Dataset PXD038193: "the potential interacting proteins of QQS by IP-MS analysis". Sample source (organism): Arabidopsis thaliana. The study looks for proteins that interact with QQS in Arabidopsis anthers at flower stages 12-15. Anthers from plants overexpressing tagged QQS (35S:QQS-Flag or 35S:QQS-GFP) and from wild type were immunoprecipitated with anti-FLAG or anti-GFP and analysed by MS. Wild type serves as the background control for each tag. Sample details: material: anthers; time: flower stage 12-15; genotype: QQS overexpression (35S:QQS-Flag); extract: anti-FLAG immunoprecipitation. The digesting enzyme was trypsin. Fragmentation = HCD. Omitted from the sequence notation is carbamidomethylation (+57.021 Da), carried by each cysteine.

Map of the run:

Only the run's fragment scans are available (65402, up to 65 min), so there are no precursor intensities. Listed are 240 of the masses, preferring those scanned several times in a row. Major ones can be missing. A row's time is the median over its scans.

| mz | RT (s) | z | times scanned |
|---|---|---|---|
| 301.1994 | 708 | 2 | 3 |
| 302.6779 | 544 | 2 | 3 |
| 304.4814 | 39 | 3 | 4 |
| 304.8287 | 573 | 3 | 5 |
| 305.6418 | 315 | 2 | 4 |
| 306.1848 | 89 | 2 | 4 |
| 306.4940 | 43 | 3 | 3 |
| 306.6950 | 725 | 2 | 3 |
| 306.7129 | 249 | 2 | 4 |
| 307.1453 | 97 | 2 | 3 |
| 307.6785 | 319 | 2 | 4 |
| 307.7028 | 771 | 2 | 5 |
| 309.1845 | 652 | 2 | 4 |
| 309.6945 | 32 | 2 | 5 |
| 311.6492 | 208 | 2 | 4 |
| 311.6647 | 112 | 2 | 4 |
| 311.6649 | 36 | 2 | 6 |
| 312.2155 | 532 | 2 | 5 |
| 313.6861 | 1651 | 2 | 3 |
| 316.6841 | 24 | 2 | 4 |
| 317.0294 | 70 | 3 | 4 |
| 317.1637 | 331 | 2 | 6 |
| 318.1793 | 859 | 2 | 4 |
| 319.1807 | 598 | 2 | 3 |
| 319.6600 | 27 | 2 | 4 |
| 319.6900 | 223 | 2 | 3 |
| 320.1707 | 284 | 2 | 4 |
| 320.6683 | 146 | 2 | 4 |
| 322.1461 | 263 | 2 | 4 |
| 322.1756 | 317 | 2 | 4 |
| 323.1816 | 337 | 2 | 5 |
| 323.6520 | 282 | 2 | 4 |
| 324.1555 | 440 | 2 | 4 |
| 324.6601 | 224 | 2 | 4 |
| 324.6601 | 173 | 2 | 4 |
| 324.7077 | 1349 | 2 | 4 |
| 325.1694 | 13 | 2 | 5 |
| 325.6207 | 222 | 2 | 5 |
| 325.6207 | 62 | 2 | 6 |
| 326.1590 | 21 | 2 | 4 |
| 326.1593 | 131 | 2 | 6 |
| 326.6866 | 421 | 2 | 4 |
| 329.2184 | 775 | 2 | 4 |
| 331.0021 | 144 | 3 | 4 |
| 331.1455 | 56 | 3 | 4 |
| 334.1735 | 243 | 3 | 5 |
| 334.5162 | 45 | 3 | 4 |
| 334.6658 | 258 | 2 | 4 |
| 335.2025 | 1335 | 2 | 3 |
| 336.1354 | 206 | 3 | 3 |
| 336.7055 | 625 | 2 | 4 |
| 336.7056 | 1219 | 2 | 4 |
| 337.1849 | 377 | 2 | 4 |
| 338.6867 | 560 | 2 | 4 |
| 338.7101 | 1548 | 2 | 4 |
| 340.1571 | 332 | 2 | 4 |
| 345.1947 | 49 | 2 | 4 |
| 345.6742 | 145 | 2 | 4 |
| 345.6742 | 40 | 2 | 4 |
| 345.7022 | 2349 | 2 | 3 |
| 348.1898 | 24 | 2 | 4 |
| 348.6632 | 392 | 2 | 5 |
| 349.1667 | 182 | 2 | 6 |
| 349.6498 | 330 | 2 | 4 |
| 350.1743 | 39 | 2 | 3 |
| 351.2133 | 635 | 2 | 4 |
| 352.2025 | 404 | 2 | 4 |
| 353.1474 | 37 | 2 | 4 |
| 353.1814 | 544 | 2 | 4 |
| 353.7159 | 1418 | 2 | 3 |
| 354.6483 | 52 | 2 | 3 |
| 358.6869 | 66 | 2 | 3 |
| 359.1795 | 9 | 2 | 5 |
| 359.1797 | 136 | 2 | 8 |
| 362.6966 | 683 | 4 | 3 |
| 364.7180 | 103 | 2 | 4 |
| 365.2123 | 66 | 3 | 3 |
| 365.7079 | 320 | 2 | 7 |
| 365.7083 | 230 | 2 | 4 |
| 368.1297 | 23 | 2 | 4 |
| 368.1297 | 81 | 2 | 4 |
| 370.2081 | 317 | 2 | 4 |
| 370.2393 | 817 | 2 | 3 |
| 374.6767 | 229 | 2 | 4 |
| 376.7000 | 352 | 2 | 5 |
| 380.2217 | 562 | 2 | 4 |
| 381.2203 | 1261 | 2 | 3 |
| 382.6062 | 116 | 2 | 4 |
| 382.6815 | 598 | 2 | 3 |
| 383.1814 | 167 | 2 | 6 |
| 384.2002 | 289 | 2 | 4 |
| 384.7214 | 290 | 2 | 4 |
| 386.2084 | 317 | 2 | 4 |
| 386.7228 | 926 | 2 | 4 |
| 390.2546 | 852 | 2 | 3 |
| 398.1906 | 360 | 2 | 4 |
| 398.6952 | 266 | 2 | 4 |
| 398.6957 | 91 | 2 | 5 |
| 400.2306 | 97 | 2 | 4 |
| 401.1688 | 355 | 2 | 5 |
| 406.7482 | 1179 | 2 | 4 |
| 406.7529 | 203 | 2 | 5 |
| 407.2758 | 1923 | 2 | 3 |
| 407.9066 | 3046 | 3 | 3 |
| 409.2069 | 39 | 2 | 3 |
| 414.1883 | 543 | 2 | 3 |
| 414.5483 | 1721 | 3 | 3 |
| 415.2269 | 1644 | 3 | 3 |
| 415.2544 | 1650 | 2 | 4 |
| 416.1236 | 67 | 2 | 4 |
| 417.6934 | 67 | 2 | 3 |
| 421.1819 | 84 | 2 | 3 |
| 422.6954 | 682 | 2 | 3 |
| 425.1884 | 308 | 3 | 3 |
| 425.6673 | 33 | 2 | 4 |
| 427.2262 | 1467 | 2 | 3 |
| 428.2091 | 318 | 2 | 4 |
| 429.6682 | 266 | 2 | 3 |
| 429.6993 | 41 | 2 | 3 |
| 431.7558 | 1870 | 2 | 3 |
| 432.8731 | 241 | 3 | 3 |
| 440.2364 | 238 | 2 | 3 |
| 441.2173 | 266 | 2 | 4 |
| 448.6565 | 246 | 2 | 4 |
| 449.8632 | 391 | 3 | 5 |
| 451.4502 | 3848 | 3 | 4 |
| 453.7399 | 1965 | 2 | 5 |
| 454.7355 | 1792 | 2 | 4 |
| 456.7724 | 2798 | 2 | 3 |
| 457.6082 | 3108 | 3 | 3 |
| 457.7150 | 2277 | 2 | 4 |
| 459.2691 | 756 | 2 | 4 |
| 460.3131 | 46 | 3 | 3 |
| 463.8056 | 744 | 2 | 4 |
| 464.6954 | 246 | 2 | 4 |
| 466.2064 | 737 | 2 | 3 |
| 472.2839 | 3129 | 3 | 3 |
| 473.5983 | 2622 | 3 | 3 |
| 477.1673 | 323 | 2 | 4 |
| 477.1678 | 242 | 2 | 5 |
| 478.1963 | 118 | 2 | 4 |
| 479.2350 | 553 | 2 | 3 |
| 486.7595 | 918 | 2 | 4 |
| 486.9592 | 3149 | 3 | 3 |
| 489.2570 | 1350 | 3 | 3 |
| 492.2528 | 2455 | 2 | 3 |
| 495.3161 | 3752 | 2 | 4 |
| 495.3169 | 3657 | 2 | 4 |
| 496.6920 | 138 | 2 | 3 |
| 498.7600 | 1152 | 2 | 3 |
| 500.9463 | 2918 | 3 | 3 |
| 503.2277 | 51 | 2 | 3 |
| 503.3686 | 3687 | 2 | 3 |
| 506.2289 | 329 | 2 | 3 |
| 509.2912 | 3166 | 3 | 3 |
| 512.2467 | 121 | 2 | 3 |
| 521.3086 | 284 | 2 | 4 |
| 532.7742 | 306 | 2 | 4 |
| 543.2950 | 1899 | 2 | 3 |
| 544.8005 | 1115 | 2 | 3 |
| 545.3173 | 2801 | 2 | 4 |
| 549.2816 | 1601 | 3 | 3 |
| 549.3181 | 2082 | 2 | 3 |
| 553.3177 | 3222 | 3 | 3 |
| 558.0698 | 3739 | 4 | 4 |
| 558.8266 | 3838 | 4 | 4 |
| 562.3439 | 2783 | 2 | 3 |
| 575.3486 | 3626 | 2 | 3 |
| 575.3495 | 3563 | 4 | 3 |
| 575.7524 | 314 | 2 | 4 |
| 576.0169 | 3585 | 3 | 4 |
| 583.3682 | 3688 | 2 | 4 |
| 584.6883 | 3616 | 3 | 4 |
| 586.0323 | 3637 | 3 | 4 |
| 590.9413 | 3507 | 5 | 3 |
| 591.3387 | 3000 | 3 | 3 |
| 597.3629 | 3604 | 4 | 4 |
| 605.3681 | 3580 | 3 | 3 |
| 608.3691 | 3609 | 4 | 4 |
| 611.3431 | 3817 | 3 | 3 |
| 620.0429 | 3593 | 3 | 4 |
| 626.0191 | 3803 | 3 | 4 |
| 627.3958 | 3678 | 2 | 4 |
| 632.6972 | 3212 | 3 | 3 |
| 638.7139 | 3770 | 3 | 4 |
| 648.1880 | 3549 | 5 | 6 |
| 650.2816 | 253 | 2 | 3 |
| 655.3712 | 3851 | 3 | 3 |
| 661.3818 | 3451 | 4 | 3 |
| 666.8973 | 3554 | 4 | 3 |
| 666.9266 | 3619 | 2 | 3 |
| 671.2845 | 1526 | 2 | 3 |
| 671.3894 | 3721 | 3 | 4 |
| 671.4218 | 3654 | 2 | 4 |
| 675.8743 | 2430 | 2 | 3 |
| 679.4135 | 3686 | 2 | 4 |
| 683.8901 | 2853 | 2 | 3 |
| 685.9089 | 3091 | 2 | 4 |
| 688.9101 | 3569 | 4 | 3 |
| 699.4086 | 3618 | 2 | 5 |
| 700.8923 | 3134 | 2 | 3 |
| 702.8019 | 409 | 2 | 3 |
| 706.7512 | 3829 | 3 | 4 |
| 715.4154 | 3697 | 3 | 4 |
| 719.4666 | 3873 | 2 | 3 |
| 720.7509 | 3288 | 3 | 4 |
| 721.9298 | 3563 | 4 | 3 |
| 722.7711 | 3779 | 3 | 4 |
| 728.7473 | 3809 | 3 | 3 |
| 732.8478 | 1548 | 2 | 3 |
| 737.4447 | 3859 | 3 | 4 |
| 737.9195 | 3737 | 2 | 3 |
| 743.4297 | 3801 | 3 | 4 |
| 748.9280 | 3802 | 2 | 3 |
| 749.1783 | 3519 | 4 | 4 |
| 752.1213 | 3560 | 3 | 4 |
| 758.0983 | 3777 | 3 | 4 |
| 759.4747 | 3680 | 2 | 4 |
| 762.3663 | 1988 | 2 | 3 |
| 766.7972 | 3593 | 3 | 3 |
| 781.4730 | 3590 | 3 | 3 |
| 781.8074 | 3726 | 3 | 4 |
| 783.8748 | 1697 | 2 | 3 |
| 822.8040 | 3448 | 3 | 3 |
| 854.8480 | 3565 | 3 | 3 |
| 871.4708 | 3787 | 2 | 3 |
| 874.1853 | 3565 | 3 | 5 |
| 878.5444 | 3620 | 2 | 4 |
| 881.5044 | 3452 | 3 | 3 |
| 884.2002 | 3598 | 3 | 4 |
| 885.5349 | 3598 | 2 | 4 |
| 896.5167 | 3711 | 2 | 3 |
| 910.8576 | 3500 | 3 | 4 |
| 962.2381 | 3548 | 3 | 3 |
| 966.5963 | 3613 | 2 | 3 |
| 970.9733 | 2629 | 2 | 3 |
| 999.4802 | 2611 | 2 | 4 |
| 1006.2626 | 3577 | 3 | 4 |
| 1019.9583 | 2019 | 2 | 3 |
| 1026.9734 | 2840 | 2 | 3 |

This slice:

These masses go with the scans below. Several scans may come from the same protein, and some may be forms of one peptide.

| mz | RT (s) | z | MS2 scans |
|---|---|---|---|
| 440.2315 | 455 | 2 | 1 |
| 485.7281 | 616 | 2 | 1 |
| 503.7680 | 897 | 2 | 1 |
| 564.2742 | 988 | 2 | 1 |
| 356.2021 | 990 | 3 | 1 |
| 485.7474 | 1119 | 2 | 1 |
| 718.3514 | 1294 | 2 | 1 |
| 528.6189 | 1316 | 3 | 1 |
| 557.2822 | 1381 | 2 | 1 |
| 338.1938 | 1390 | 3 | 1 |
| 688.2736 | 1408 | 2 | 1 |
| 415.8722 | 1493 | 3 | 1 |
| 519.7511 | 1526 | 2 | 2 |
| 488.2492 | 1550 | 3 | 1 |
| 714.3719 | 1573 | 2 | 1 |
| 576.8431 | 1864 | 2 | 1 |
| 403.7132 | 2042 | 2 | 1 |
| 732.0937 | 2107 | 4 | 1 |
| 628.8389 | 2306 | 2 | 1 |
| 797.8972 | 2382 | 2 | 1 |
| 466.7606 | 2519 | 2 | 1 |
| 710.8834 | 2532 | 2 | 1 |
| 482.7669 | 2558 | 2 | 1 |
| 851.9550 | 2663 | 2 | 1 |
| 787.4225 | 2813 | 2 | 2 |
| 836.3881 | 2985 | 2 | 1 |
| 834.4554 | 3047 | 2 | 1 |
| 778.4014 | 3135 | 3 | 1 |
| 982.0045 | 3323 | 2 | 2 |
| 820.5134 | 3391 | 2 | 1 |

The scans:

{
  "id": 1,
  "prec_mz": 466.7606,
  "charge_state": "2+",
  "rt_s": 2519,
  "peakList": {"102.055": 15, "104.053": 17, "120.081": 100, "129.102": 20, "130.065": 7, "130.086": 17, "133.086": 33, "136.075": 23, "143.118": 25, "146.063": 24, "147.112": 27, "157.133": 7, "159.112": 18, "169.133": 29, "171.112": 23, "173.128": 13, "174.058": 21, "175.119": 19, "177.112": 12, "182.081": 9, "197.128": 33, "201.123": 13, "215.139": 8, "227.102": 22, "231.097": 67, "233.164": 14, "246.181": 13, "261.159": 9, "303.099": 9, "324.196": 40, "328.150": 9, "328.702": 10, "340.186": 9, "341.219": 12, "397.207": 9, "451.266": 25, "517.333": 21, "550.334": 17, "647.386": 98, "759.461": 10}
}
Candidate: (ac)-MEIATVVK
Probability correct: 0.99
Protein: Mannose-6-phosphate isomerase 1 (PMI1, Q9M884)
Identified fragments: 102.06 [immonium E]; 104.05 [immonium M]; 129.10 [y1-H2O+]; 130.09 [y1-NH3+]; 146.06 [a1+]; 147.11 [y1+]; 174.06 [b1+]; 215.14 [y4-NH3++]; 246.18 [y2+]; 303.10 [b2+]; 517.33 [y5+]; 759.46 [y7+]

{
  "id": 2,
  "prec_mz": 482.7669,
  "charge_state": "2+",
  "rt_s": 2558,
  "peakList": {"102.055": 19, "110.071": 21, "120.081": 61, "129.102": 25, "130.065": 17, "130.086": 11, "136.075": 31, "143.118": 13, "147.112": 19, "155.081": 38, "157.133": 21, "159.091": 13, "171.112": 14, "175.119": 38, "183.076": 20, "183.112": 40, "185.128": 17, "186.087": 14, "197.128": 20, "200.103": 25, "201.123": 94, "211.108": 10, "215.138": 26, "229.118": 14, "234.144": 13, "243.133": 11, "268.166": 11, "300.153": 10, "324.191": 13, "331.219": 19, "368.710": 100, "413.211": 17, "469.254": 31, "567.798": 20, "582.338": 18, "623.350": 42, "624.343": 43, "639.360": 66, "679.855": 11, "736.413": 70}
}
Candidate: EVPGIFFR
Probability correct: 0.90
Protein: Beta-galactosidase 13 (BGAL13, Q9SCU9) (or a close relative)
Identified fragments: 102.06 [a1+]; 120.08 [immonium F]; 143.12 [internal GI-CO]; 155.08 [internal PG]; 171.11 [internal GI]; 175.12 [y1+]; 197.13 [internal VP]; 201.12 [a2+]; 211.11 [b2-H2O+]; 229.12 [b2+]; 268.17 [internal PGI]; 368.71 [y6++]; 469.25 [y3+]; 582.34 [y4+]; 639.36 [y5+]; 736.41 [y6+]

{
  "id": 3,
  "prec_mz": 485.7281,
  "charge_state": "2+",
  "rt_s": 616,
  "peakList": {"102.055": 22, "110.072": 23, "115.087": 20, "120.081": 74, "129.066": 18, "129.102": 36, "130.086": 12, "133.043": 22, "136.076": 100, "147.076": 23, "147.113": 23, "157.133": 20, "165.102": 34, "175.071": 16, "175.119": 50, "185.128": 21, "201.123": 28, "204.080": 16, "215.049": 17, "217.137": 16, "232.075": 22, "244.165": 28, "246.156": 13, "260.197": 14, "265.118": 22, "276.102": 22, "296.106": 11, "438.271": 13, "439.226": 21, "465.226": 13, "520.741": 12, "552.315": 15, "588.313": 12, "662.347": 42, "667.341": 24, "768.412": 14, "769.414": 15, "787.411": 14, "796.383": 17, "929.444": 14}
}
Candidate: SSEDIYTR
Probability correct: 0.99
Protein: Probable ADP-ribosylation factor GTPase-activating protein AGD6 (AGD6, Q9M354)
Identified fragments: 102.06 [immonium E]; 136.08 [immonium Y]; 147.08 [a2+]; 175.07 [b2+]; 175.12 [y1+]; 439.23 [y3+]; 552.32 [y4+]; 667.34 [y5+]; 796.38 [y6+]

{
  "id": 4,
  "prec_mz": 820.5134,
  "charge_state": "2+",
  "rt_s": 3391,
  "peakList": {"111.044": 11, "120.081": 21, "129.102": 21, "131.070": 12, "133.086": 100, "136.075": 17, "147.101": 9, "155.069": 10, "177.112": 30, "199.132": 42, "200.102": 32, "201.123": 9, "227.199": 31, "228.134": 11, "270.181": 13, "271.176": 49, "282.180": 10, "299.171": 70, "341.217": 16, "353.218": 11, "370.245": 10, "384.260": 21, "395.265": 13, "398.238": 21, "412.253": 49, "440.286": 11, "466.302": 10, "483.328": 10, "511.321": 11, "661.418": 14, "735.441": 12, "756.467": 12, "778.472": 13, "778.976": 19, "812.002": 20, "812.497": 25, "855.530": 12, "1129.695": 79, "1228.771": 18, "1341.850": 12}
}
Candidate: AAGVIVPLALTFLVQK
Probability correct: 0.90
Protein: Long chain acyl-CoA synthetase 9, chloroplastic (LACS9, Q9CAP8)
Identified fragments: 120.08 [immonium F]; 129.10 [y1-H2O+]; 200.10 [b3+]; 228.13 [internal AGV]; 270.18 [internal GVI]; 271.18 [a4+]; 282.18 [internal PLA]; 299.17 [b4+]; 341.22 [internal LVQ]; 384.26 [a5+]; 395.27 [internal PLAL]; 412.25 [b5+]; 483.33 [a6+]; 511.32 [b6+]; 735.44 [y6+]; 812.00 [precursor-NH3++]; 812.50 [precursor-NH3++ M+1]; 1129.70 [y10+]; 1228.77 [y11+]; 1341.85 [y12+]

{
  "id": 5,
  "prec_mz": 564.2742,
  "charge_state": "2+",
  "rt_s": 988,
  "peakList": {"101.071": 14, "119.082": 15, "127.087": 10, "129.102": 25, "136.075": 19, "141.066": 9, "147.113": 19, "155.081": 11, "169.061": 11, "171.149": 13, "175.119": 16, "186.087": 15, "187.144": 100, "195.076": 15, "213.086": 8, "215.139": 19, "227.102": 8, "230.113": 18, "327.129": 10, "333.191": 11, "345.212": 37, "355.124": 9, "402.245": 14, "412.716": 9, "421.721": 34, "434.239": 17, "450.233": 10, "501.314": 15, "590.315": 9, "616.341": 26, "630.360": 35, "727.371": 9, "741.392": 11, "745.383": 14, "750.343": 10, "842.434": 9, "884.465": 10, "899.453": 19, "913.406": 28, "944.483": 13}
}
Candidate: TIYCTNIDK
Probability correct: 0.99
Protein: Polyadenylate-binding protein-interacting protein 11 (CID11, Q9LPI5) (or a close relative)
Identified fragments: 129.10 [y1-H2O+]; 136.08 [immonium Y]; 147.11 [y1+]; 187.14 [a2+]; 215.14 [b2+]; 590.32 [y5+]; 750.34 [y6+]; 913.41 [y7+]

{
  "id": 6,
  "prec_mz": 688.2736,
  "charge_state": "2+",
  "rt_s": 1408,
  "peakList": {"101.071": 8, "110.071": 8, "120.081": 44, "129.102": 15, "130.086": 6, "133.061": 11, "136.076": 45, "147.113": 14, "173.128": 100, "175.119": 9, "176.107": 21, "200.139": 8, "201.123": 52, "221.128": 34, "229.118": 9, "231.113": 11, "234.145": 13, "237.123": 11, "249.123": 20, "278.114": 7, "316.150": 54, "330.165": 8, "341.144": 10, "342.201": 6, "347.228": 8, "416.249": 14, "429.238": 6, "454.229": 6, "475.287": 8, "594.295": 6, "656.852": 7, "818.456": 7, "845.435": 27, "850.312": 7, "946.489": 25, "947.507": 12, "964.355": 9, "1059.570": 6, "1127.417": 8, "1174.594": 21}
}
Candidate: FTYNCDGHTFN
Probability correct: 0.85
Other possibilities: something unlisted (confidence 0.15)
Protein: Vesicle-associated membrane protein 721 (VAMP721, Q9ZTW3) (or a close relative)
Identified fragments: 110.07 [immonium H]; 120.08 [immonium F]; 133.06 [y1+]; 136.08 [immonium Y]; 221.13 [a2+]; 231.11 [b2-H2O+]; 249.12 [b2+]; 850.31 [y7+]; 964.36 [y8+]; 1127.42 [y9+]

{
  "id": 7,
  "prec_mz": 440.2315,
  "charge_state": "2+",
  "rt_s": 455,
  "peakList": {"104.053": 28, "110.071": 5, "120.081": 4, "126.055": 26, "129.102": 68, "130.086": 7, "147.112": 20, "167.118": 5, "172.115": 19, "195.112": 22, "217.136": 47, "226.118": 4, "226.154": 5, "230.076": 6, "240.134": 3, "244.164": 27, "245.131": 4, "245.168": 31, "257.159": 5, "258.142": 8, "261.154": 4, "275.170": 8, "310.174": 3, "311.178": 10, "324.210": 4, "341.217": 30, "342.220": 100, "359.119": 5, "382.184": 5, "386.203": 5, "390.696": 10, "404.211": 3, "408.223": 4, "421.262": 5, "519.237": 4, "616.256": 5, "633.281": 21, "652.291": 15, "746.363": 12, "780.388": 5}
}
Candidate: VKEDFNK
Probability correct: 0.90
Protein: Vesicle-associated membrane protein 721 (VAMP721, Q9ZTW3) (or a close relative)
Identified fragments: 120.08 [immonium F]; 129.10 [y1-H2O+]; 130.09 [y1-NH3+]; 147.11 [y1+]; 261.15 [y2+]; 382.18 [y6-NH3++]; 390.70 [y6++]; 408.22 [y3+]; 652.29 [y5+]; 780.39 [y6+]

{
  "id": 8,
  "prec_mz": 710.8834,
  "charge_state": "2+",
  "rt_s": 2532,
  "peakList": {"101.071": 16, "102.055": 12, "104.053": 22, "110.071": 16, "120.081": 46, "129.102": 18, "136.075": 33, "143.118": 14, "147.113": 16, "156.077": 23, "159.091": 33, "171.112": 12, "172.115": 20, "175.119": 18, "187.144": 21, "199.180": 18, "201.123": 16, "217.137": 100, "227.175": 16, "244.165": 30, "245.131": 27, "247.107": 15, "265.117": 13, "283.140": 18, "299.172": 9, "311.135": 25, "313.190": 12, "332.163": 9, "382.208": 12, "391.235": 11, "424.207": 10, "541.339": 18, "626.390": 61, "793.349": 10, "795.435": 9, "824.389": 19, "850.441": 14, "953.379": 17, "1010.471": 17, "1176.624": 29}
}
Candidate: MISSSSGPGLLFPK
Probability correct: 0.60
Other possibilities: something unlisted (confidence 0.40)
Protein: Nudix hydrolase 16, mitochondrial (NUDT16, Q9LHK1), if the peptide is right
Identified fragments: 104.05 [immonium M]; 120.08 [immonium F]; 129.10 [y1-H2O+]; 147.11 [y1+]; 217.14 [a2+]; 244.17 [y2+]; 245.13 [b2+]; 332.16 [b3+]; 391.24 [y3+]; 1176.62 [y12+]

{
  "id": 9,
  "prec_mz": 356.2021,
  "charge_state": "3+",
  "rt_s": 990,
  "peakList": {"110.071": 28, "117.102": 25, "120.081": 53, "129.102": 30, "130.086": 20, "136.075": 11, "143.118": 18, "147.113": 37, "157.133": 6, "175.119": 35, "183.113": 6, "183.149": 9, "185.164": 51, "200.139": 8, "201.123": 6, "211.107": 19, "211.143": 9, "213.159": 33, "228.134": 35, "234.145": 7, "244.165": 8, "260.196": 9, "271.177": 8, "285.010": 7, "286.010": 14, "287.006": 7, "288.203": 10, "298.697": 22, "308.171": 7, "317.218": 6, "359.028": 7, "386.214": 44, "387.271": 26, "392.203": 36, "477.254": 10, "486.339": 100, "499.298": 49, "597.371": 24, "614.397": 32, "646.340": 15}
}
Candidate: LGIHAEEGLK
Probability correct: 0.99
Protein: Beta-galactosidase 13 (BGAL13, Q9SCU9)
Identified fragments: 110.07 [immonium H]; 129.10 [y1-H2O+]; 130.09 [y1-NH3+]; 143.12 [a2+]; 147.11 [y1+]; 260.20 [y2+]; 308.17 [internal GIH]; 317.22 [y3+]; 392.20 [y7++]; 477.25 [y9++]; 646.34 [y6+]

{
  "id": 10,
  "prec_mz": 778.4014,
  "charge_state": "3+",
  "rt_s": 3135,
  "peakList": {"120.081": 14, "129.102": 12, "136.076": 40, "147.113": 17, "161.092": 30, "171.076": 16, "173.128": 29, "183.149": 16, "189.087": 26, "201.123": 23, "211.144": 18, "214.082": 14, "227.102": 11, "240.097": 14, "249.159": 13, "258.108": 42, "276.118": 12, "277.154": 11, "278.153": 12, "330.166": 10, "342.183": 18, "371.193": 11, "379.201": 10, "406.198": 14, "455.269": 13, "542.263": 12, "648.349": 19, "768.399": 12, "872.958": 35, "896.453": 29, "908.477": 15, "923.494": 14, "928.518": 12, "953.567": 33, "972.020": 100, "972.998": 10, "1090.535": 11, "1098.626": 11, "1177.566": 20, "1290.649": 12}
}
Candidate: TSSLEAPIMLLSGHPSAVYTMK
Probability correct: 0.99
Protein: At2g43770 (At2g43770, O22826)
Identified fragments: 129.10 [y1-H2O+]; 136.08 [immonium Y]; 147.11 [y1+]; 161.09 [a2+]; 171.08 [b2-H2O+]; 173.13 [internal SL-CO]; 183.15 [internal PI-CO]; 189.09 [b2+]; 201.12 [internal SL]; 211.14 [internal PI]; 258.11 [b3-H2O+]; 276.12 [b3+]; 278.15 [y2+]; 330.17 [internal SLE]; 342.18 [internal PIM]; 371.19 [b4-H2O+]; 379.20 [y3+]; 455.27 [internal PIML]; 542.26 [y4+]; 872.96 [y16++]; 896.45 [y8+]; 908.48 [y17++]; 973.00 [y18++]; 1090.54 [y10+]; 1177.57 [y11+]; 1290.65 [y12+]

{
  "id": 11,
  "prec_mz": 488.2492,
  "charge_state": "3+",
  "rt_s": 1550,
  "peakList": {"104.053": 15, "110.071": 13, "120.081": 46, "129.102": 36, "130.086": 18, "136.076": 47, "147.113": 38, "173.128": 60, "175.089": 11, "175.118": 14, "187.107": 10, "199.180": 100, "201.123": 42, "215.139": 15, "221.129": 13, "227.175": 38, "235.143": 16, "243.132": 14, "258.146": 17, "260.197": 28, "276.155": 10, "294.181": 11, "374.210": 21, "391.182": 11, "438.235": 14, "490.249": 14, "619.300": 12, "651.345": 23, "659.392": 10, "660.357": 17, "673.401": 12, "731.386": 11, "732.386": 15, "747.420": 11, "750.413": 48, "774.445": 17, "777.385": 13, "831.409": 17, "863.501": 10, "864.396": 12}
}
Candidate: LLNANHDEVYFK
Probability correct: 0.90
Protein: Probable acyl-activating enzyme 18, peroxisomal (AAE18, Q84P17)
Identified fragments: 110.07 [immonium H]; 120.08 [immonium F]; 129.10 [y1-H2O+]; 130.09 [y1-NH3+]; 136.08 [immonium Y]; 147.11 [y1+]; 199.18 [a2+]; 227.18 [b2+]; 294.18 [y2+]

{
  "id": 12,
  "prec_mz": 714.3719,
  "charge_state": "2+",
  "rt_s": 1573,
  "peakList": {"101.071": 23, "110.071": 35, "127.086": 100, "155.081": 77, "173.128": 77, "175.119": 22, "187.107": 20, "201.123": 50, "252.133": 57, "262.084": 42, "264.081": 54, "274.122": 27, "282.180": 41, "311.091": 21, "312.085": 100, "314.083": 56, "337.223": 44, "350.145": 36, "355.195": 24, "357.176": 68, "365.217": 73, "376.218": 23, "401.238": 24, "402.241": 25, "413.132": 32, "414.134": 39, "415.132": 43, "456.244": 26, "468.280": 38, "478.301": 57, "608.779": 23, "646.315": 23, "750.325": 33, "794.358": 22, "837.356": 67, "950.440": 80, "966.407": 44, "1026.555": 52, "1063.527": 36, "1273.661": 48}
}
Candidate: GPPLIISGSDDGTAK
Probability correct: 0.99
Protein: At2g43770 (At2g43770, O22826)
Identified fragments: 127.09 [a2+]; 155.08 [b2+]; 201.12 [y2-NH3+]; 252.13 [b3+]; 337.22 [a4+]; 365.22 [b4+]; 376.22 [y4+]; 478.30 [b5+]; 750.33 [y8+]; 837.36 [y9+]; 950.44 [y10+]; 1063.53 [y11+]; 1273.66 [y13+]

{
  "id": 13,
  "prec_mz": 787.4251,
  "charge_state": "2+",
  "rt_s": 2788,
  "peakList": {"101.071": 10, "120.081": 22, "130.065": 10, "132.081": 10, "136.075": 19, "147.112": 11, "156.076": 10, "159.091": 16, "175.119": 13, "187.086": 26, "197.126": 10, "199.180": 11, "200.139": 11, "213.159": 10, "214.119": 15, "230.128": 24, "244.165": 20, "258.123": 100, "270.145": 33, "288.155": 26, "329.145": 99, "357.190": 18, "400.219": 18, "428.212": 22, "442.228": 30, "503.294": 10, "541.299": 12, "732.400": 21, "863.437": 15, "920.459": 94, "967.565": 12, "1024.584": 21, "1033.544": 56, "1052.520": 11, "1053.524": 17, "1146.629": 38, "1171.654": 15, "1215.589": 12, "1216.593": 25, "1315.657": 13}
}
Candidate: VNDVLLGMTQAGLSR
Probability correct: 0.99
Protein: Wax ester synthase/diacylglycerol acyltransferase 1 (WSD1, Q93ZR6) (or a close relative)
Identified fragments: 101.07 [immonium Q]; 175.12 [y1+]; 213.16 [internal VL]; 214.12 [b2+]; 329.15 [b3+]; 400.22 [a4+]; 428.21 [b4+]; 442.23 [internal NDVL]; 503.29 [y5+]; 541.30 [b5+]; 732.40 [y7+]; 863.44 [y8+]; 920.46 [y9+]; 1033.54 [y10+]; 1146.63 [y11+]

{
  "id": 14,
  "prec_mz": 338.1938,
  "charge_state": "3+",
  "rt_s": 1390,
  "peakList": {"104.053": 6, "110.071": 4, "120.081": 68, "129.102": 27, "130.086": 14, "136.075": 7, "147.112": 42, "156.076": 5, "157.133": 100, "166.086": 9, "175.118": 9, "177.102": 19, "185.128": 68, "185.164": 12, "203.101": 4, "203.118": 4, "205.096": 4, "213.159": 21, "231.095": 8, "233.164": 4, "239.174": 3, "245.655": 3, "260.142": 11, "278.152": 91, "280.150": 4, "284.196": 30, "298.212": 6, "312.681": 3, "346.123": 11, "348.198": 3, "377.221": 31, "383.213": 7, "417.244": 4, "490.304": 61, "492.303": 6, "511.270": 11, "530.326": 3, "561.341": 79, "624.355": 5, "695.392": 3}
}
Candidate: GFLAIQAHR
Probability correct: 0.99
Protein: Serine acetyltransferase 5 (SAT5, Q42538)
Identified fragments: 110.07 [immonium H]; 120.08 [immonium F]; 175.12 [y1+]; 177.10 [a2+]; 205.10 [b2+]; 312.68 [y5++]; 348.20 [y6++]; 383.21 [y3+]; 511.27 [y4+]; 624.36 [y5+]; 695.39 [y6+]

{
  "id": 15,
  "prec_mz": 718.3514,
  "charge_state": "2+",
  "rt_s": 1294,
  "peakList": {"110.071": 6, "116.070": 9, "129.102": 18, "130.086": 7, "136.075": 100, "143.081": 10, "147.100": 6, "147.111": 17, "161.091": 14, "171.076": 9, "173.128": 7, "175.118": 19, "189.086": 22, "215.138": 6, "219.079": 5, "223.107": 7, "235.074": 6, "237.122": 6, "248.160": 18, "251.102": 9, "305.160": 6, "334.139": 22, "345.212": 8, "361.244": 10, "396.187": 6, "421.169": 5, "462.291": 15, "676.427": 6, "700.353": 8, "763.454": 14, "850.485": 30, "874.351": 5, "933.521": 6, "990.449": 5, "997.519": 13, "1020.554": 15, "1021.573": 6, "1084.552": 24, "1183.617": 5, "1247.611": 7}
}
Candidate: STYSM(ox)SSTLTLTK
Probability correct: 0.99
Identified fragments: 129.10 [y1-H2O+]; 130.09 [y1-NH3+]; 136.08 [immonium Y]; 147.11 [y1+]; 161.09 [a2+]; 171.08 [b2-H2O+]; 189.09 [b2+]; 215.14 [internal TL]; 223.11 [internal YS-CO]; 235.07 [internal SM(ox)]; 248.16 [y2+]; 251.10 [internal YS]; 334.14 [b3-H2O+]; 361.24 [y3+]; 421.17 [b4-H2O+]; 462.29 [y4+]; 676.43 [y6+]; 763.45 [y7+]; 850.49 [y8+]; 933.52 [y9-CH4SO+]; 997.52 [y9+]; 1020.55 [y10-CH4SO+]; 1084.55 [y10+]; 1183.62 [y11-CH4SO+]; 1247.61 [y11+]

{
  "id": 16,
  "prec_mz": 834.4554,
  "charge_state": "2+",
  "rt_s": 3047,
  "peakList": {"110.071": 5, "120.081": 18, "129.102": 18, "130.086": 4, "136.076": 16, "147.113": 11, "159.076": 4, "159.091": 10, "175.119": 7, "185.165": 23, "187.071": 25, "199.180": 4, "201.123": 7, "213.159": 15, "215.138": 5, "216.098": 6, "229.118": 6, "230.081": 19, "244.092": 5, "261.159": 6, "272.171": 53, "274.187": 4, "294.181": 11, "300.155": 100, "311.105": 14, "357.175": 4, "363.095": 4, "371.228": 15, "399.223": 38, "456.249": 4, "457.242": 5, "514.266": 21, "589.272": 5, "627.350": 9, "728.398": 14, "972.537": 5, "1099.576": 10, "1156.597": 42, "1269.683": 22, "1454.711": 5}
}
Candidate: GEIVIGGSNITLGYFK
Probability correct: 0.99
Protein: Long chain acyl-CoA synthetase 9, chloroplastic (LACS9, Q9CAP8)
Identified fragments: 120.08 [immonium F]; 129.10 [y1-H2O+]; 130.09 [y1-NH3+]; 136.08 [immonium Y]; 147.11 [y1+]; 159.08 [a2+]; 185.17 [internal IV-CO]; 187.07 [b2+]; 213.16 [internal IV]; 215.14 [internal IT]; 294.18 [y2+]; 300.16 [b3+]; 371.23 [a4+]; 399.22 [b4+]; 457.24 [y3+]; 514.27 [y4+]; 627.35 [y5+]; 728.40 [y6+]; 1099.58 [y10+]; 1156.60 [y11+]; 1269.68 [y12+]

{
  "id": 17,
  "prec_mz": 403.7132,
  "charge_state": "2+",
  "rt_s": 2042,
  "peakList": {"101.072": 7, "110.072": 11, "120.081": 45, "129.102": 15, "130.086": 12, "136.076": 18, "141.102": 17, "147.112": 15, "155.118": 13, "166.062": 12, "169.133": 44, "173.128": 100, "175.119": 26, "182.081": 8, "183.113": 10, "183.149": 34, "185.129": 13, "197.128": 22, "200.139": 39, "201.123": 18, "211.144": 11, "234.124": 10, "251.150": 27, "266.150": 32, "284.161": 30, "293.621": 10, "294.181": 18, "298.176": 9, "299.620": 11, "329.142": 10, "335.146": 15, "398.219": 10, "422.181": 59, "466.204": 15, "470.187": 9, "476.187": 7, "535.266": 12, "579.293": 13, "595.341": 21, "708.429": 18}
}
Candidate: no reliable match

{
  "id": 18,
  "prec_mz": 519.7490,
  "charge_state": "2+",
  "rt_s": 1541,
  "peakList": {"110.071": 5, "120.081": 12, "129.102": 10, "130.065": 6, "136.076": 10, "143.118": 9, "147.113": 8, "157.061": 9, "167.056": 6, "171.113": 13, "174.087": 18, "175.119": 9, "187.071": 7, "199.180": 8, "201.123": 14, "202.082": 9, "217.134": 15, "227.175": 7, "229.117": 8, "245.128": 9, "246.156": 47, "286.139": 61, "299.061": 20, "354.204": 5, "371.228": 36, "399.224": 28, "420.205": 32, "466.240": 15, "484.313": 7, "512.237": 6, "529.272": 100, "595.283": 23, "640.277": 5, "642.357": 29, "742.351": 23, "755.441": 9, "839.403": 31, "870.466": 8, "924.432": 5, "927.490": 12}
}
Candidate: DALVEGFCK
Probability correct: 0.90
Protein: Nudix hydrolase 16, mitochondrial (NUDT16, Q9LHK1)
Identified fragments: 120.08 [immonium F]; 129.10 [y1-H2O+]; 147.11 [y1+]; 187.07 [b2+]; 371.23 [a4+]; 399.22 [b4+]; 640.28 [y5+]

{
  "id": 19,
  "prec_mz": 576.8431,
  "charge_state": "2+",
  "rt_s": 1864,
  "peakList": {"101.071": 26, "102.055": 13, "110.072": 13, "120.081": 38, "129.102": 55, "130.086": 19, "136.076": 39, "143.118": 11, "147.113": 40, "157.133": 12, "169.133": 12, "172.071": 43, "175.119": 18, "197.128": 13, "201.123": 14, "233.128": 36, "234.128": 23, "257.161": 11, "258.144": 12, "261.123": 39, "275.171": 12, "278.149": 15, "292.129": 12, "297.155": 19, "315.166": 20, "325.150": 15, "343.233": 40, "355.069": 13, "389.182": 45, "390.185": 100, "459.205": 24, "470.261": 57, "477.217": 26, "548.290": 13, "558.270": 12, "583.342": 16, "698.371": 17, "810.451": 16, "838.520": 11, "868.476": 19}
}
Candidate: KGEPVWIPVK
Probability correct: 0.90
Protein: Wax ester synthase/diacylglycerol acyltransferase 1 (WSD1, Q93ZR6)
Identified fragments: 102.06 [immonium E]; 129.10 [y1-H2O+]; 130.09 [y1-NH3+]; 147.11 [y1+]; 297.16 [b3-H2O+]; 315.17 [b3+]; 343.23 [y3+]; 810.45 [b7+]; 838.52 [y7+]

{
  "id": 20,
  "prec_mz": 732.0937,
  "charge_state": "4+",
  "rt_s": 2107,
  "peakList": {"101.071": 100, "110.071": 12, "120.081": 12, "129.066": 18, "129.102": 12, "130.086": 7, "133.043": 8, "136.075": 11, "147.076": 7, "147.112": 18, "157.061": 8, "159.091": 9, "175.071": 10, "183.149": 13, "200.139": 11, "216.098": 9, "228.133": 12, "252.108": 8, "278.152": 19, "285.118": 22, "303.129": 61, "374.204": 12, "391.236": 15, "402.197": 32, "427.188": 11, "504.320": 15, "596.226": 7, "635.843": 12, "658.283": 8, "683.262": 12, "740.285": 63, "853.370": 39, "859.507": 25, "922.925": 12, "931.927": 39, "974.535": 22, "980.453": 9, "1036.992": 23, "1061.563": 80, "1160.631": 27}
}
Candidate: LPGHTGSVNECVFHPTEPIIGSCSSDK
Probability correct: 0.90
Protein: At2g43770 (At2g43770, O22826)
Identified fragments: 110.07 [immonium H]; 120.08 [immonium F]; 129.10 [y1-H2O+]; 130.09 [y1-NH3+]; 133.04 [immonium C(cam)]; 147.11 [y1+]; 183.15 [a2+]; 427.19 [y8++]; 596.23 [y5+]; 683.26 [y6+]; 740.29 [y7+]; 853.37 [y8+]; 922.93 [b17-H2O++]; 931.93 [b17++]; 980.45 [b18++]; 1036.99 [b19++]

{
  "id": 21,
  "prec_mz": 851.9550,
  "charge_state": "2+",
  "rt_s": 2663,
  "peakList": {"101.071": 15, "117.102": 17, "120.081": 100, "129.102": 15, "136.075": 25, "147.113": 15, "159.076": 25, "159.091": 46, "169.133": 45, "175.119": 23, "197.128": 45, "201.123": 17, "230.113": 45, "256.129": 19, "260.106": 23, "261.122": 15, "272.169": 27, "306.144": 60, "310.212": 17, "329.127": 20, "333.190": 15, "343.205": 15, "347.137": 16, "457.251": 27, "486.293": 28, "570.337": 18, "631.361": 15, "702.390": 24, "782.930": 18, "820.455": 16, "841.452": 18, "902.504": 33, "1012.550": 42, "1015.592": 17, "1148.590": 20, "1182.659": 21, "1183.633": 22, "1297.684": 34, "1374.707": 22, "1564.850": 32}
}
Candidate: SAFVDGINNTLINAPR selected as M+1
Probability correct: 0.99
Protein: Wax ester synthase/diacylglycerol acyltransferase 1 (WSD1, Q93ZR6)
Identified fragments: 120.08 [immonium F]; 159.08 [b2+]; 175.12 [y1+]; 272.17 [y2+]; 306.14 [b3+]; 343.21 [y3+]; 457.25 [y4+]; 570.34 [y5+]; 1012.55 [y9+]; 1182.66 [y11+]; 1297.68 [y12+]

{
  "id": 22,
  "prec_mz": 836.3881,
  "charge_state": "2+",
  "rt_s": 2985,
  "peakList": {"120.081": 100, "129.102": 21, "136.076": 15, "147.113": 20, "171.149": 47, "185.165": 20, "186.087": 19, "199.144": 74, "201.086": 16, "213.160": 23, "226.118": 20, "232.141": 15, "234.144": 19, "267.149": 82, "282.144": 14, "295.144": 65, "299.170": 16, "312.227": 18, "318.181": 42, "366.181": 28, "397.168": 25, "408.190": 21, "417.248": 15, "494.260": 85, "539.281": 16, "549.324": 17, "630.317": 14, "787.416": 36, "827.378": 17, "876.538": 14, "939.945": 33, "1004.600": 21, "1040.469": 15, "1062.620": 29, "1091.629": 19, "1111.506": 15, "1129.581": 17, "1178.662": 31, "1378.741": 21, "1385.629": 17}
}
Candidate: QGIDFANFEELCTK
Probability correct: 0.90
Protein: Long chain acyl-CoA synthetase 9, chloroplastic (LACS9, Q9CAP8)
Identified fragments: 120.08 [immonium F]; 129.10 [y1-H2O+]; 147.11 [y1+]; 186.09 [b2+]; 282.14 [b3-NH3+]; 299.17 [b3+]; 397.17 [b4-NH3+]; 408.19 [y3+]; 827.38 [precursor-H2O++]; 1040.47 [y8+]; 1111.51 [y9+]

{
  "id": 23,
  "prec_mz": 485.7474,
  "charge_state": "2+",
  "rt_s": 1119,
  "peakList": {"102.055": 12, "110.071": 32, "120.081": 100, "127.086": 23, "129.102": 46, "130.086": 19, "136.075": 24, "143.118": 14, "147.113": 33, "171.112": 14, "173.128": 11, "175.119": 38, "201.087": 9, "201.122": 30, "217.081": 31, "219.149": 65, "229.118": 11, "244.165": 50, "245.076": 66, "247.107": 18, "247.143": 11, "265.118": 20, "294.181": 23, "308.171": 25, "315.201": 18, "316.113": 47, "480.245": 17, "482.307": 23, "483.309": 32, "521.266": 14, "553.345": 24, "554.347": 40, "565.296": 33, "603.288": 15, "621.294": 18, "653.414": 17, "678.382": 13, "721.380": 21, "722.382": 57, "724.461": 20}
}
Candidate: EYISYAPK
Probability correct: 0.98
Protein: Peptide deformylase 1A, chloroplastic/mitochondrial (PDF1A, Q9FV53)
Identified fragments: 102.06 [a1+]; 129.10 [y1-H2O+]; 130.09 [y1-NH3+]; 136.08 [immonium Y]; 147.11 [y1+]; 244.17 [y2+]; 265.12 [a2+]; 315.20 [y3+]; 565.30 [y5+]; 678.38 [y6+]

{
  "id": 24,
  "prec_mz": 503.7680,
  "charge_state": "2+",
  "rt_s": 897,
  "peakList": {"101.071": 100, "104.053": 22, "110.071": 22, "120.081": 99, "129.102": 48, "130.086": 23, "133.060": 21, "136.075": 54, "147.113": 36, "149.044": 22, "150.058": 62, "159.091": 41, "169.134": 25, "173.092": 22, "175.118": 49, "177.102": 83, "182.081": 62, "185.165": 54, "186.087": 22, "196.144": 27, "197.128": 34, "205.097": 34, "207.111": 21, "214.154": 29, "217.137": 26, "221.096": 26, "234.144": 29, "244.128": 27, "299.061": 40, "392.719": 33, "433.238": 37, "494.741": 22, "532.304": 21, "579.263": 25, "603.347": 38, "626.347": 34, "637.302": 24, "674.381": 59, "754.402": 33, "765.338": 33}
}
Candidate: GFQAAVSAGAK
Probability correct: 0.99
Protein: Hydroxymethylglutaryl-CoA lyase, mitochondrial (HMGCL, O81027)
Identified fragments: 101.07 [immonium Q]; 120.08 [immonium F]; 129.10 [y1-H2O+]; 130.09 [y1-NH3+]; 147.11 [y1+]; 177.10 [a2+]; 205.10 [b2+]; 392.72 [y9-H2O++]; 433.24 [y5+]; 532.30 [y6+]; 603.35 [y7+]; 674.38 [y8+]

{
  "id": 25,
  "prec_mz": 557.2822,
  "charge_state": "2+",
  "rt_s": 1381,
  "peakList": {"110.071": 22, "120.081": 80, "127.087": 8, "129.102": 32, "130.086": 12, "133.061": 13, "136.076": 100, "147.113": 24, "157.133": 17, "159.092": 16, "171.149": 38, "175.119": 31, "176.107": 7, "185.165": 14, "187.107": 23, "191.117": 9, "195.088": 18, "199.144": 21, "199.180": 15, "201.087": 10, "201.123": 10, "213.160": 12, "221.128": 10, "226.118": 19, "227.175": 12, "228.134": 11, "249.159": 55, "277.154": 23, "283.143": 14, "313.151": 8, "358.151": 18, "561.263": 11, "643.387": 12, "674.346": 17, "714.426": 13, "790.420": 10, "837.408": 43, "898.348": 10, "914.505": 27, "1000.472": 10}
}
Candidate: IYYLEQER
Probability correct: 0.99
Protein: Pentatricopeptide repeat-containing protein At3g06430, chloroplastic (EMB2750, Q9SQU6)
Identified fragments: 136.08 [immonium Y]; 175.12 [y1+]; 249.16 [a2+]; 277.15 [b2+]; 561.26 [y4+]; 674.35 [y5+]; 837.41 [y6+]; 1000.47 [y7+]

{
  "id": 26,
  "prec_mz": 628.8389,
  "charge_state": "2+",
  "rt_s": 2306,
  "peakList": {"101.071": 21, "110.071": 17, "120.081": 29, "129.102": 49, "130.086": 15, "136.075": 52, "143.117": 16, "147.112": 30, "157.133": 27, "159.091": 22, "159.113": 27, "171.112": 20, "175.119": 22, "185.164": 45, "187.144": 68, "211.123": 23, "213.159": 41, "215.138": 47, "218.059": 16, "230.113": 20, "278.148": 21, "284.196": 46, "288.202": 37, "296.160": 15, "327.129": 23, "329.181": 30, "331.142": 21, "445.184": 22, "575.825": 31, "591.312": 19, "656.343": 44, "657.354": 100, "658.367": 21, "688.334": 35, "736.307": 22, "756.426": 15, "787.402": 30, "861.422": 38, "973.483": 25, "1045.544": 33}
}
Candidate: GLIWVNGEGVGR
Probability correct: 0.90
Protein: Beta-galactosidase 13 (BGAL13, Q9SCU9) (or a close relative)
Identified fragments: 143.12 [a2+]; 159.09 [immonium W]; 171.11 [b2+]; 175.12 [y1+]; 284.20 [b3+]; 688.33 [y7+]; 787.40 [y8+]; 973.48 [y9+]
Likely interfering peptide: CGINYQPPTVVPGGDLAK (3+), giving 147.11 [y1+]; 218.06 [b2+]; 331.14 [b3+]; 445.18 [b4+]; 657.35 [y7+]; 736.31 [b6+]; 756.43 [y8+]

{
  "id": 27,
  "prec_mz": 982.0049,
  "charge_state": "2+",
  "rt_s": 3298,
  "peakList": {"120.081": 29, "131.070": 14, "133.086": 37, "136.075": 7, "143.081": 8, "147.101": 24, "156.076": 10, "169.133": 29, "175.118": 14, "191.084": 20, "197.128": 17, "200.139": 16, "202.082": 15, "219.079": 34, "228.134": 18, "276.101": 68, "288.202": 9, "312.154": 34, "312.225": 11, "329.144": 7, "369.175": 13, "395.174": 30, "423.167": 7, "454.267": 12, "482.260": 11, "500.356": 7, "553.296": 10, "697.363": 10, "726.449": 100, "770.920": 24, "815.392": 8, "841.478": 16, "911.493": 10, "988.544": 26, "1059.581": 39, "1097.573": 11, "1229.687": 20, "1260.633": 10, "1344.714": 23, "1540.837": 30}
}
Candidate: SMGFPVDGLAFDPELVIR
Probability correct: 0.99
Protein: Uncharacterized protein At5g48960; K19E20.8 (K19E20.8, Q8W4J4)
Identified fragments: 120.08 [immonium F]; 169.13 [internal PV-CO]; 175.12 [y1+]; 191.08 [a2+]; 197.13 [internal PV]; 219.08 [b2+]; 276.10 [b3+]; 288.20 [y2+]; 312.15 [internal PVD]; 369.18 [internal PVDG]; 395.17 [a4+]; 423.17 [b4+]; 482.26 [internal PVDGL]; 500.36 [y4+]; 553.30 [internal PVDGLA]; 726.45 [y6+]; 770.92 [y14++]; 841.48 [y7+]; 988.54 [y8+]; 1059.58 [y9+]; 1229.69 [y11+]; 1344.71 [y12+]; 1540.84 [y14+]

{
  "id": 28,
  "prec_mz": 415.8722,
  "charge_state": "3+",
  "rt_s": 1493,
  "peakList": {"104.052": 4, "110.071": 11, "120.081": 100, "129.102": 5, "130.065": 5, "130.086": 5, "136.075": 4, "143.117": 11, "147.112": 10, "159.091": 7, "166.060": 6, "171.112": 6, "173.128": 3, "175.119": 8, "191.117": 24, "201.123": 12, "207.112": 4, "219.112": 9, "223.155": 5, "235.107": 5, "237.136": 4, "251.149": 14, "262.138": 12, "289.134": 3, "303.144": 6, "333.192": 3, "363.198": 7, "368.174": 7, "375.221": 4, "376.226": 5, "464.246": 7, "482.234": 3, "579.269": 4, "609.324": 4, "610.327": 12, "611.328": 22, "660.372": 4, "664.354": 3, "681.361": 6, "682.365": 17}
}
Candidate: MVHIWDTTSR
Probability correct: 0.90
Protein: At2g43770 (At2g43770, O22826)
Identified fragments: 104.05 [immonium M]; 110.07 [immonium H]; 159.09 [immonium W]; 175.12 [y1+]; 363.20 [y3+]; 368.17 [b3+]; 464.25 [y4+]; 579.27 [y5+]

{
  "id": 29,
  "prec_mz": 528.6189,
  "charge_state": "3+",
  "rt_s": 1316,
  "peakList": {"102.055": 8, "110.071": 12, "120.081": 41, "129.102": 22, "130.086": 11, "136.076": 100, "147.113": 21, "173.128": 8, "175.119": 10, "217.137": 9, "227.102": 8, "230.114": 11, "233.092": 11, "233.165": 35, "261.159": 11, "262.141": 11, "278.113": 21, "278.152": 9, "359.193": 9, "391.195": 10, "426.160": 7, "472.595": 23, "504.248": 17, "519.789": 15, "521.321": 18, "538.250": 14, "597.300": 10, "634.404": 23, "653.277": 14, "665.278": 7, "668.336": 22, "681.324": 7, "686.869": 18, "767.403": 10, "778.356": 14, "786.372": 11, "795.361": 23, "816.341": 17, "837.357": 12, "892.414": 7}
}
Compared with scan 12, this peptide measures about 156.11 Da heavier. The peaks in common include scan 12's y9+. Shifted by that mass: scan 12's b4+ to 521.32 (b5+ here), b5+ to 634.40 (b6+ here).
Candidate: RGPPLIISGSDDGTAK
Probability correct: 0.90
Protein: At2g43770 (At2g43770, O22826)
Identified fragments: 129.10 [y1-H2O+]; 130.09 [y1-NH3+]; 147.11 [y1+]; 359.19 [y4-NH3+]; 521.32 [b5+]; 634.40 [b6+]; 837.36 [y9+]

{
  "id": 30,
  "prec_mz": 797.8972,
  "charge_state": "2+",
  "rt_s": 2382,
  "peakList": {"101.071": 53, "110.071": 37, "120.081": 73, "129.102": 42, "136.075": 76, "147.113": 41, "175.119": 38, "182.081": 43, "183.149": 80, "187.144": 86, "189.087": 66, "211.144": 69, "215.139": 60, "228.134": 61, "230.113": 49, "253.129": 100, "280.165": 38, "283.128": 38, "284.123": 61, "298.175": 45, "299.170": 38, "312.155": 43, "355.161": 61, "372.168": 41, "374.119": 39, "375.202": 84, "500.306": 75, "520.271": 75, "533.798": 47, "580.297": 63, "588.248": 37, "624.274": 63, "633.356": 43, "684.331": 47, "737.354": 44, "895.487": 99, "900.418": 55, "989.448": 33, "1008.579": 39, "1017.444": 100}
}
Candidate: LNPGEALYLGANEPH
Probability correct: 0.90
Protein: Mannose-6-phosphate isomerase 1 (PMI1, Q9M884)
Identified fragments: 110.07 [immonium H]; 136.08 [immonium Y]; 228.13 [b2+]; 253.13 [y2+]; 284.12 [internal PGE]; 355.16 [internal PGEA]; 624.27 [y6+]; 684.33 [y13++]; 737.35 [y7+]; 900.42 [y8+]

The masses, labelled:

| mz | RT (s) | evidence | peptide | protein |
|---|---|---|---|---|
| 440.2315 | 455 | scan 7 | VKEDFNK | VAMP721 (or a close relative) |
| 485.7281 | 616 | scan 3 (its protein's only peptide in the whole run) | SSEDIYTR | AGD6 (rests on one peptide) |
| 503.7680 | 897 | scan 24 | GFQAAVSAGAK | HMGCL |
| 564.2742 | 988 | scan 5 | TIYCTNIDK | CID11 (or a close relative) |
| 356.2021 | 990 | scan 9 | LGIHAEEGLK | BGAL13 |
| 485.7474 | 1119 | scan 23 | EYISYAPK | PDF1A |
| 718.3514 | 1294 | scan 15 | STYSM(ox)SSTLTLTK | - |
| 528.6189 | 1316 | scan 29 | RGPPLIISGSDDGTAK | At2g43770 (O22826) |
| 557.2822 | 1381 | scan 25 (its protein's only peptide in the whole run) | IYYLEQER | EMB2750 (rests on one peptide) |
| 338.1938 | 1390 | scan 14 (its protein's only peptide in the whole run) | GFLAIQAHR | SAT5 (rests on one peptide) |
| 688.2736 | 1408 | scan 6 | FTYNCDGHTFN | VAMP721 (or a close relative) |
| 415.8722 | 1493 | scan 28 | MVHIWDTTSR | At2g43770 (O22826) |
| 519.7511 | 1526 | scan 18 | DALVEGFCK | NUDT16 |
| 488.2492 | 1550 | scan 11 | LLNANHDEVYFK | AAE18 |
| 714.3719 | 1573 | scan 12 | GPPLIISGSDDGTAK | At2g43770 (O22826) |
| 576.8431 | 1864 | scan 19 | KGEPVWIPVK | WSD1 |
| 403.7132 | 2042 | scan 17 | unknown | - |
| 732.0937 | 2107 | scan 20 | LPGHTGSVNECVFHPTEPIIGSCSSDK | At2g43770 (O22826) |
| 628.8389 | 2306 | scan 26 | GLIWVNGEGVGR | BGAL13 (or a close relative) |
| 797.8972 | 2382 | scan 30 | LNPGEALYLGANEPH | PMI1 |
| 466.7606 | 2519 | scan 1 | (ac)-MEIATVVK | PMI1 |
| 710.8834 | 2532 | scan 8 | MISSSSGPGLLFPK (uncertain) | NUDT16, if the peptide is right |
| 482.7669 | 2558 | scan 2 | EVPGIFFR | BGAL13 (or a close relative) |
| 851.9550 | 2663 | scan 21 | SAFVDGINNTLINAPR selected as M+1 | WSD1 |
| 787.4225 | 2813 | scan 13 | VNDVLLGMTQAGLSR | WSD1 (or a close relative) |
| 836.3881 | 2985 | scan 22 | QGIDFANFEELCTK | LACS9 |
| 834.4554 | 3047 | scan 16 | GEIVIGGSNITLGYFK | LACS9 |
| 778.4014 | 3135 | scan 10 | TSSLEAPIMLLSGHPSAVYTMK | At2g43770 (O22826) |
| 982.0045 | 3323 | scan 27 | SMGFPVDGLAFDPELVIR | K19E20.8 |
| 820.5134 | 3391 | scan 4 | AAGVIVPLALTFLVQK | LACS9 |

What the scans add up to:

- Scans 1 and 30: 2 peptides of Mannose-6-phosphate isomerase 1 (PMI1, Q9M884). These scans cover residues 1-8 and 274-288 of its 432 residues.
- Scans 2, 9 and 26: 3 peptides of Beta-galactosidase 13 (BGAL13, Q9SCU9). These scans cover residues 151-158, 612-621 and 661-672 of its 848 residues. 2 of the peptides could also come from a close relative.
- Scans 4, 16 and 22: 3 peptides of Long chain acyl-CoA synthetase 9, chloroplastic (LACS9, Q9CAP8). These scans cover residues 5-20, 498-513 and 611-624 of its 691 residues.
- Scans 6 and 7: 2 peptides of Vesicle-associated membrane protein 721 (VAMP721, Q9ZTW3). These scans cover residues 46-56 and 85-91 of its 219 residues. Each could also come from a close relative.
- Scans 10, 12, 20, 28 and 29: 5 peptides of At2g43770 (At2g43770, O22826). These scans cover residues 39-60, 149-164, 295-304 and 310-336 of its 343 residues.
- Scans 13, 19 and 21: 3 peptides of Wax ester synthase/diacylglycerol acyltransferase 1 (WSD1, Q93ZR6). These scans cover residues 46-61, 73-82 and 259-273 of its 481 residues. 1 of the peptides could also come from a close relative.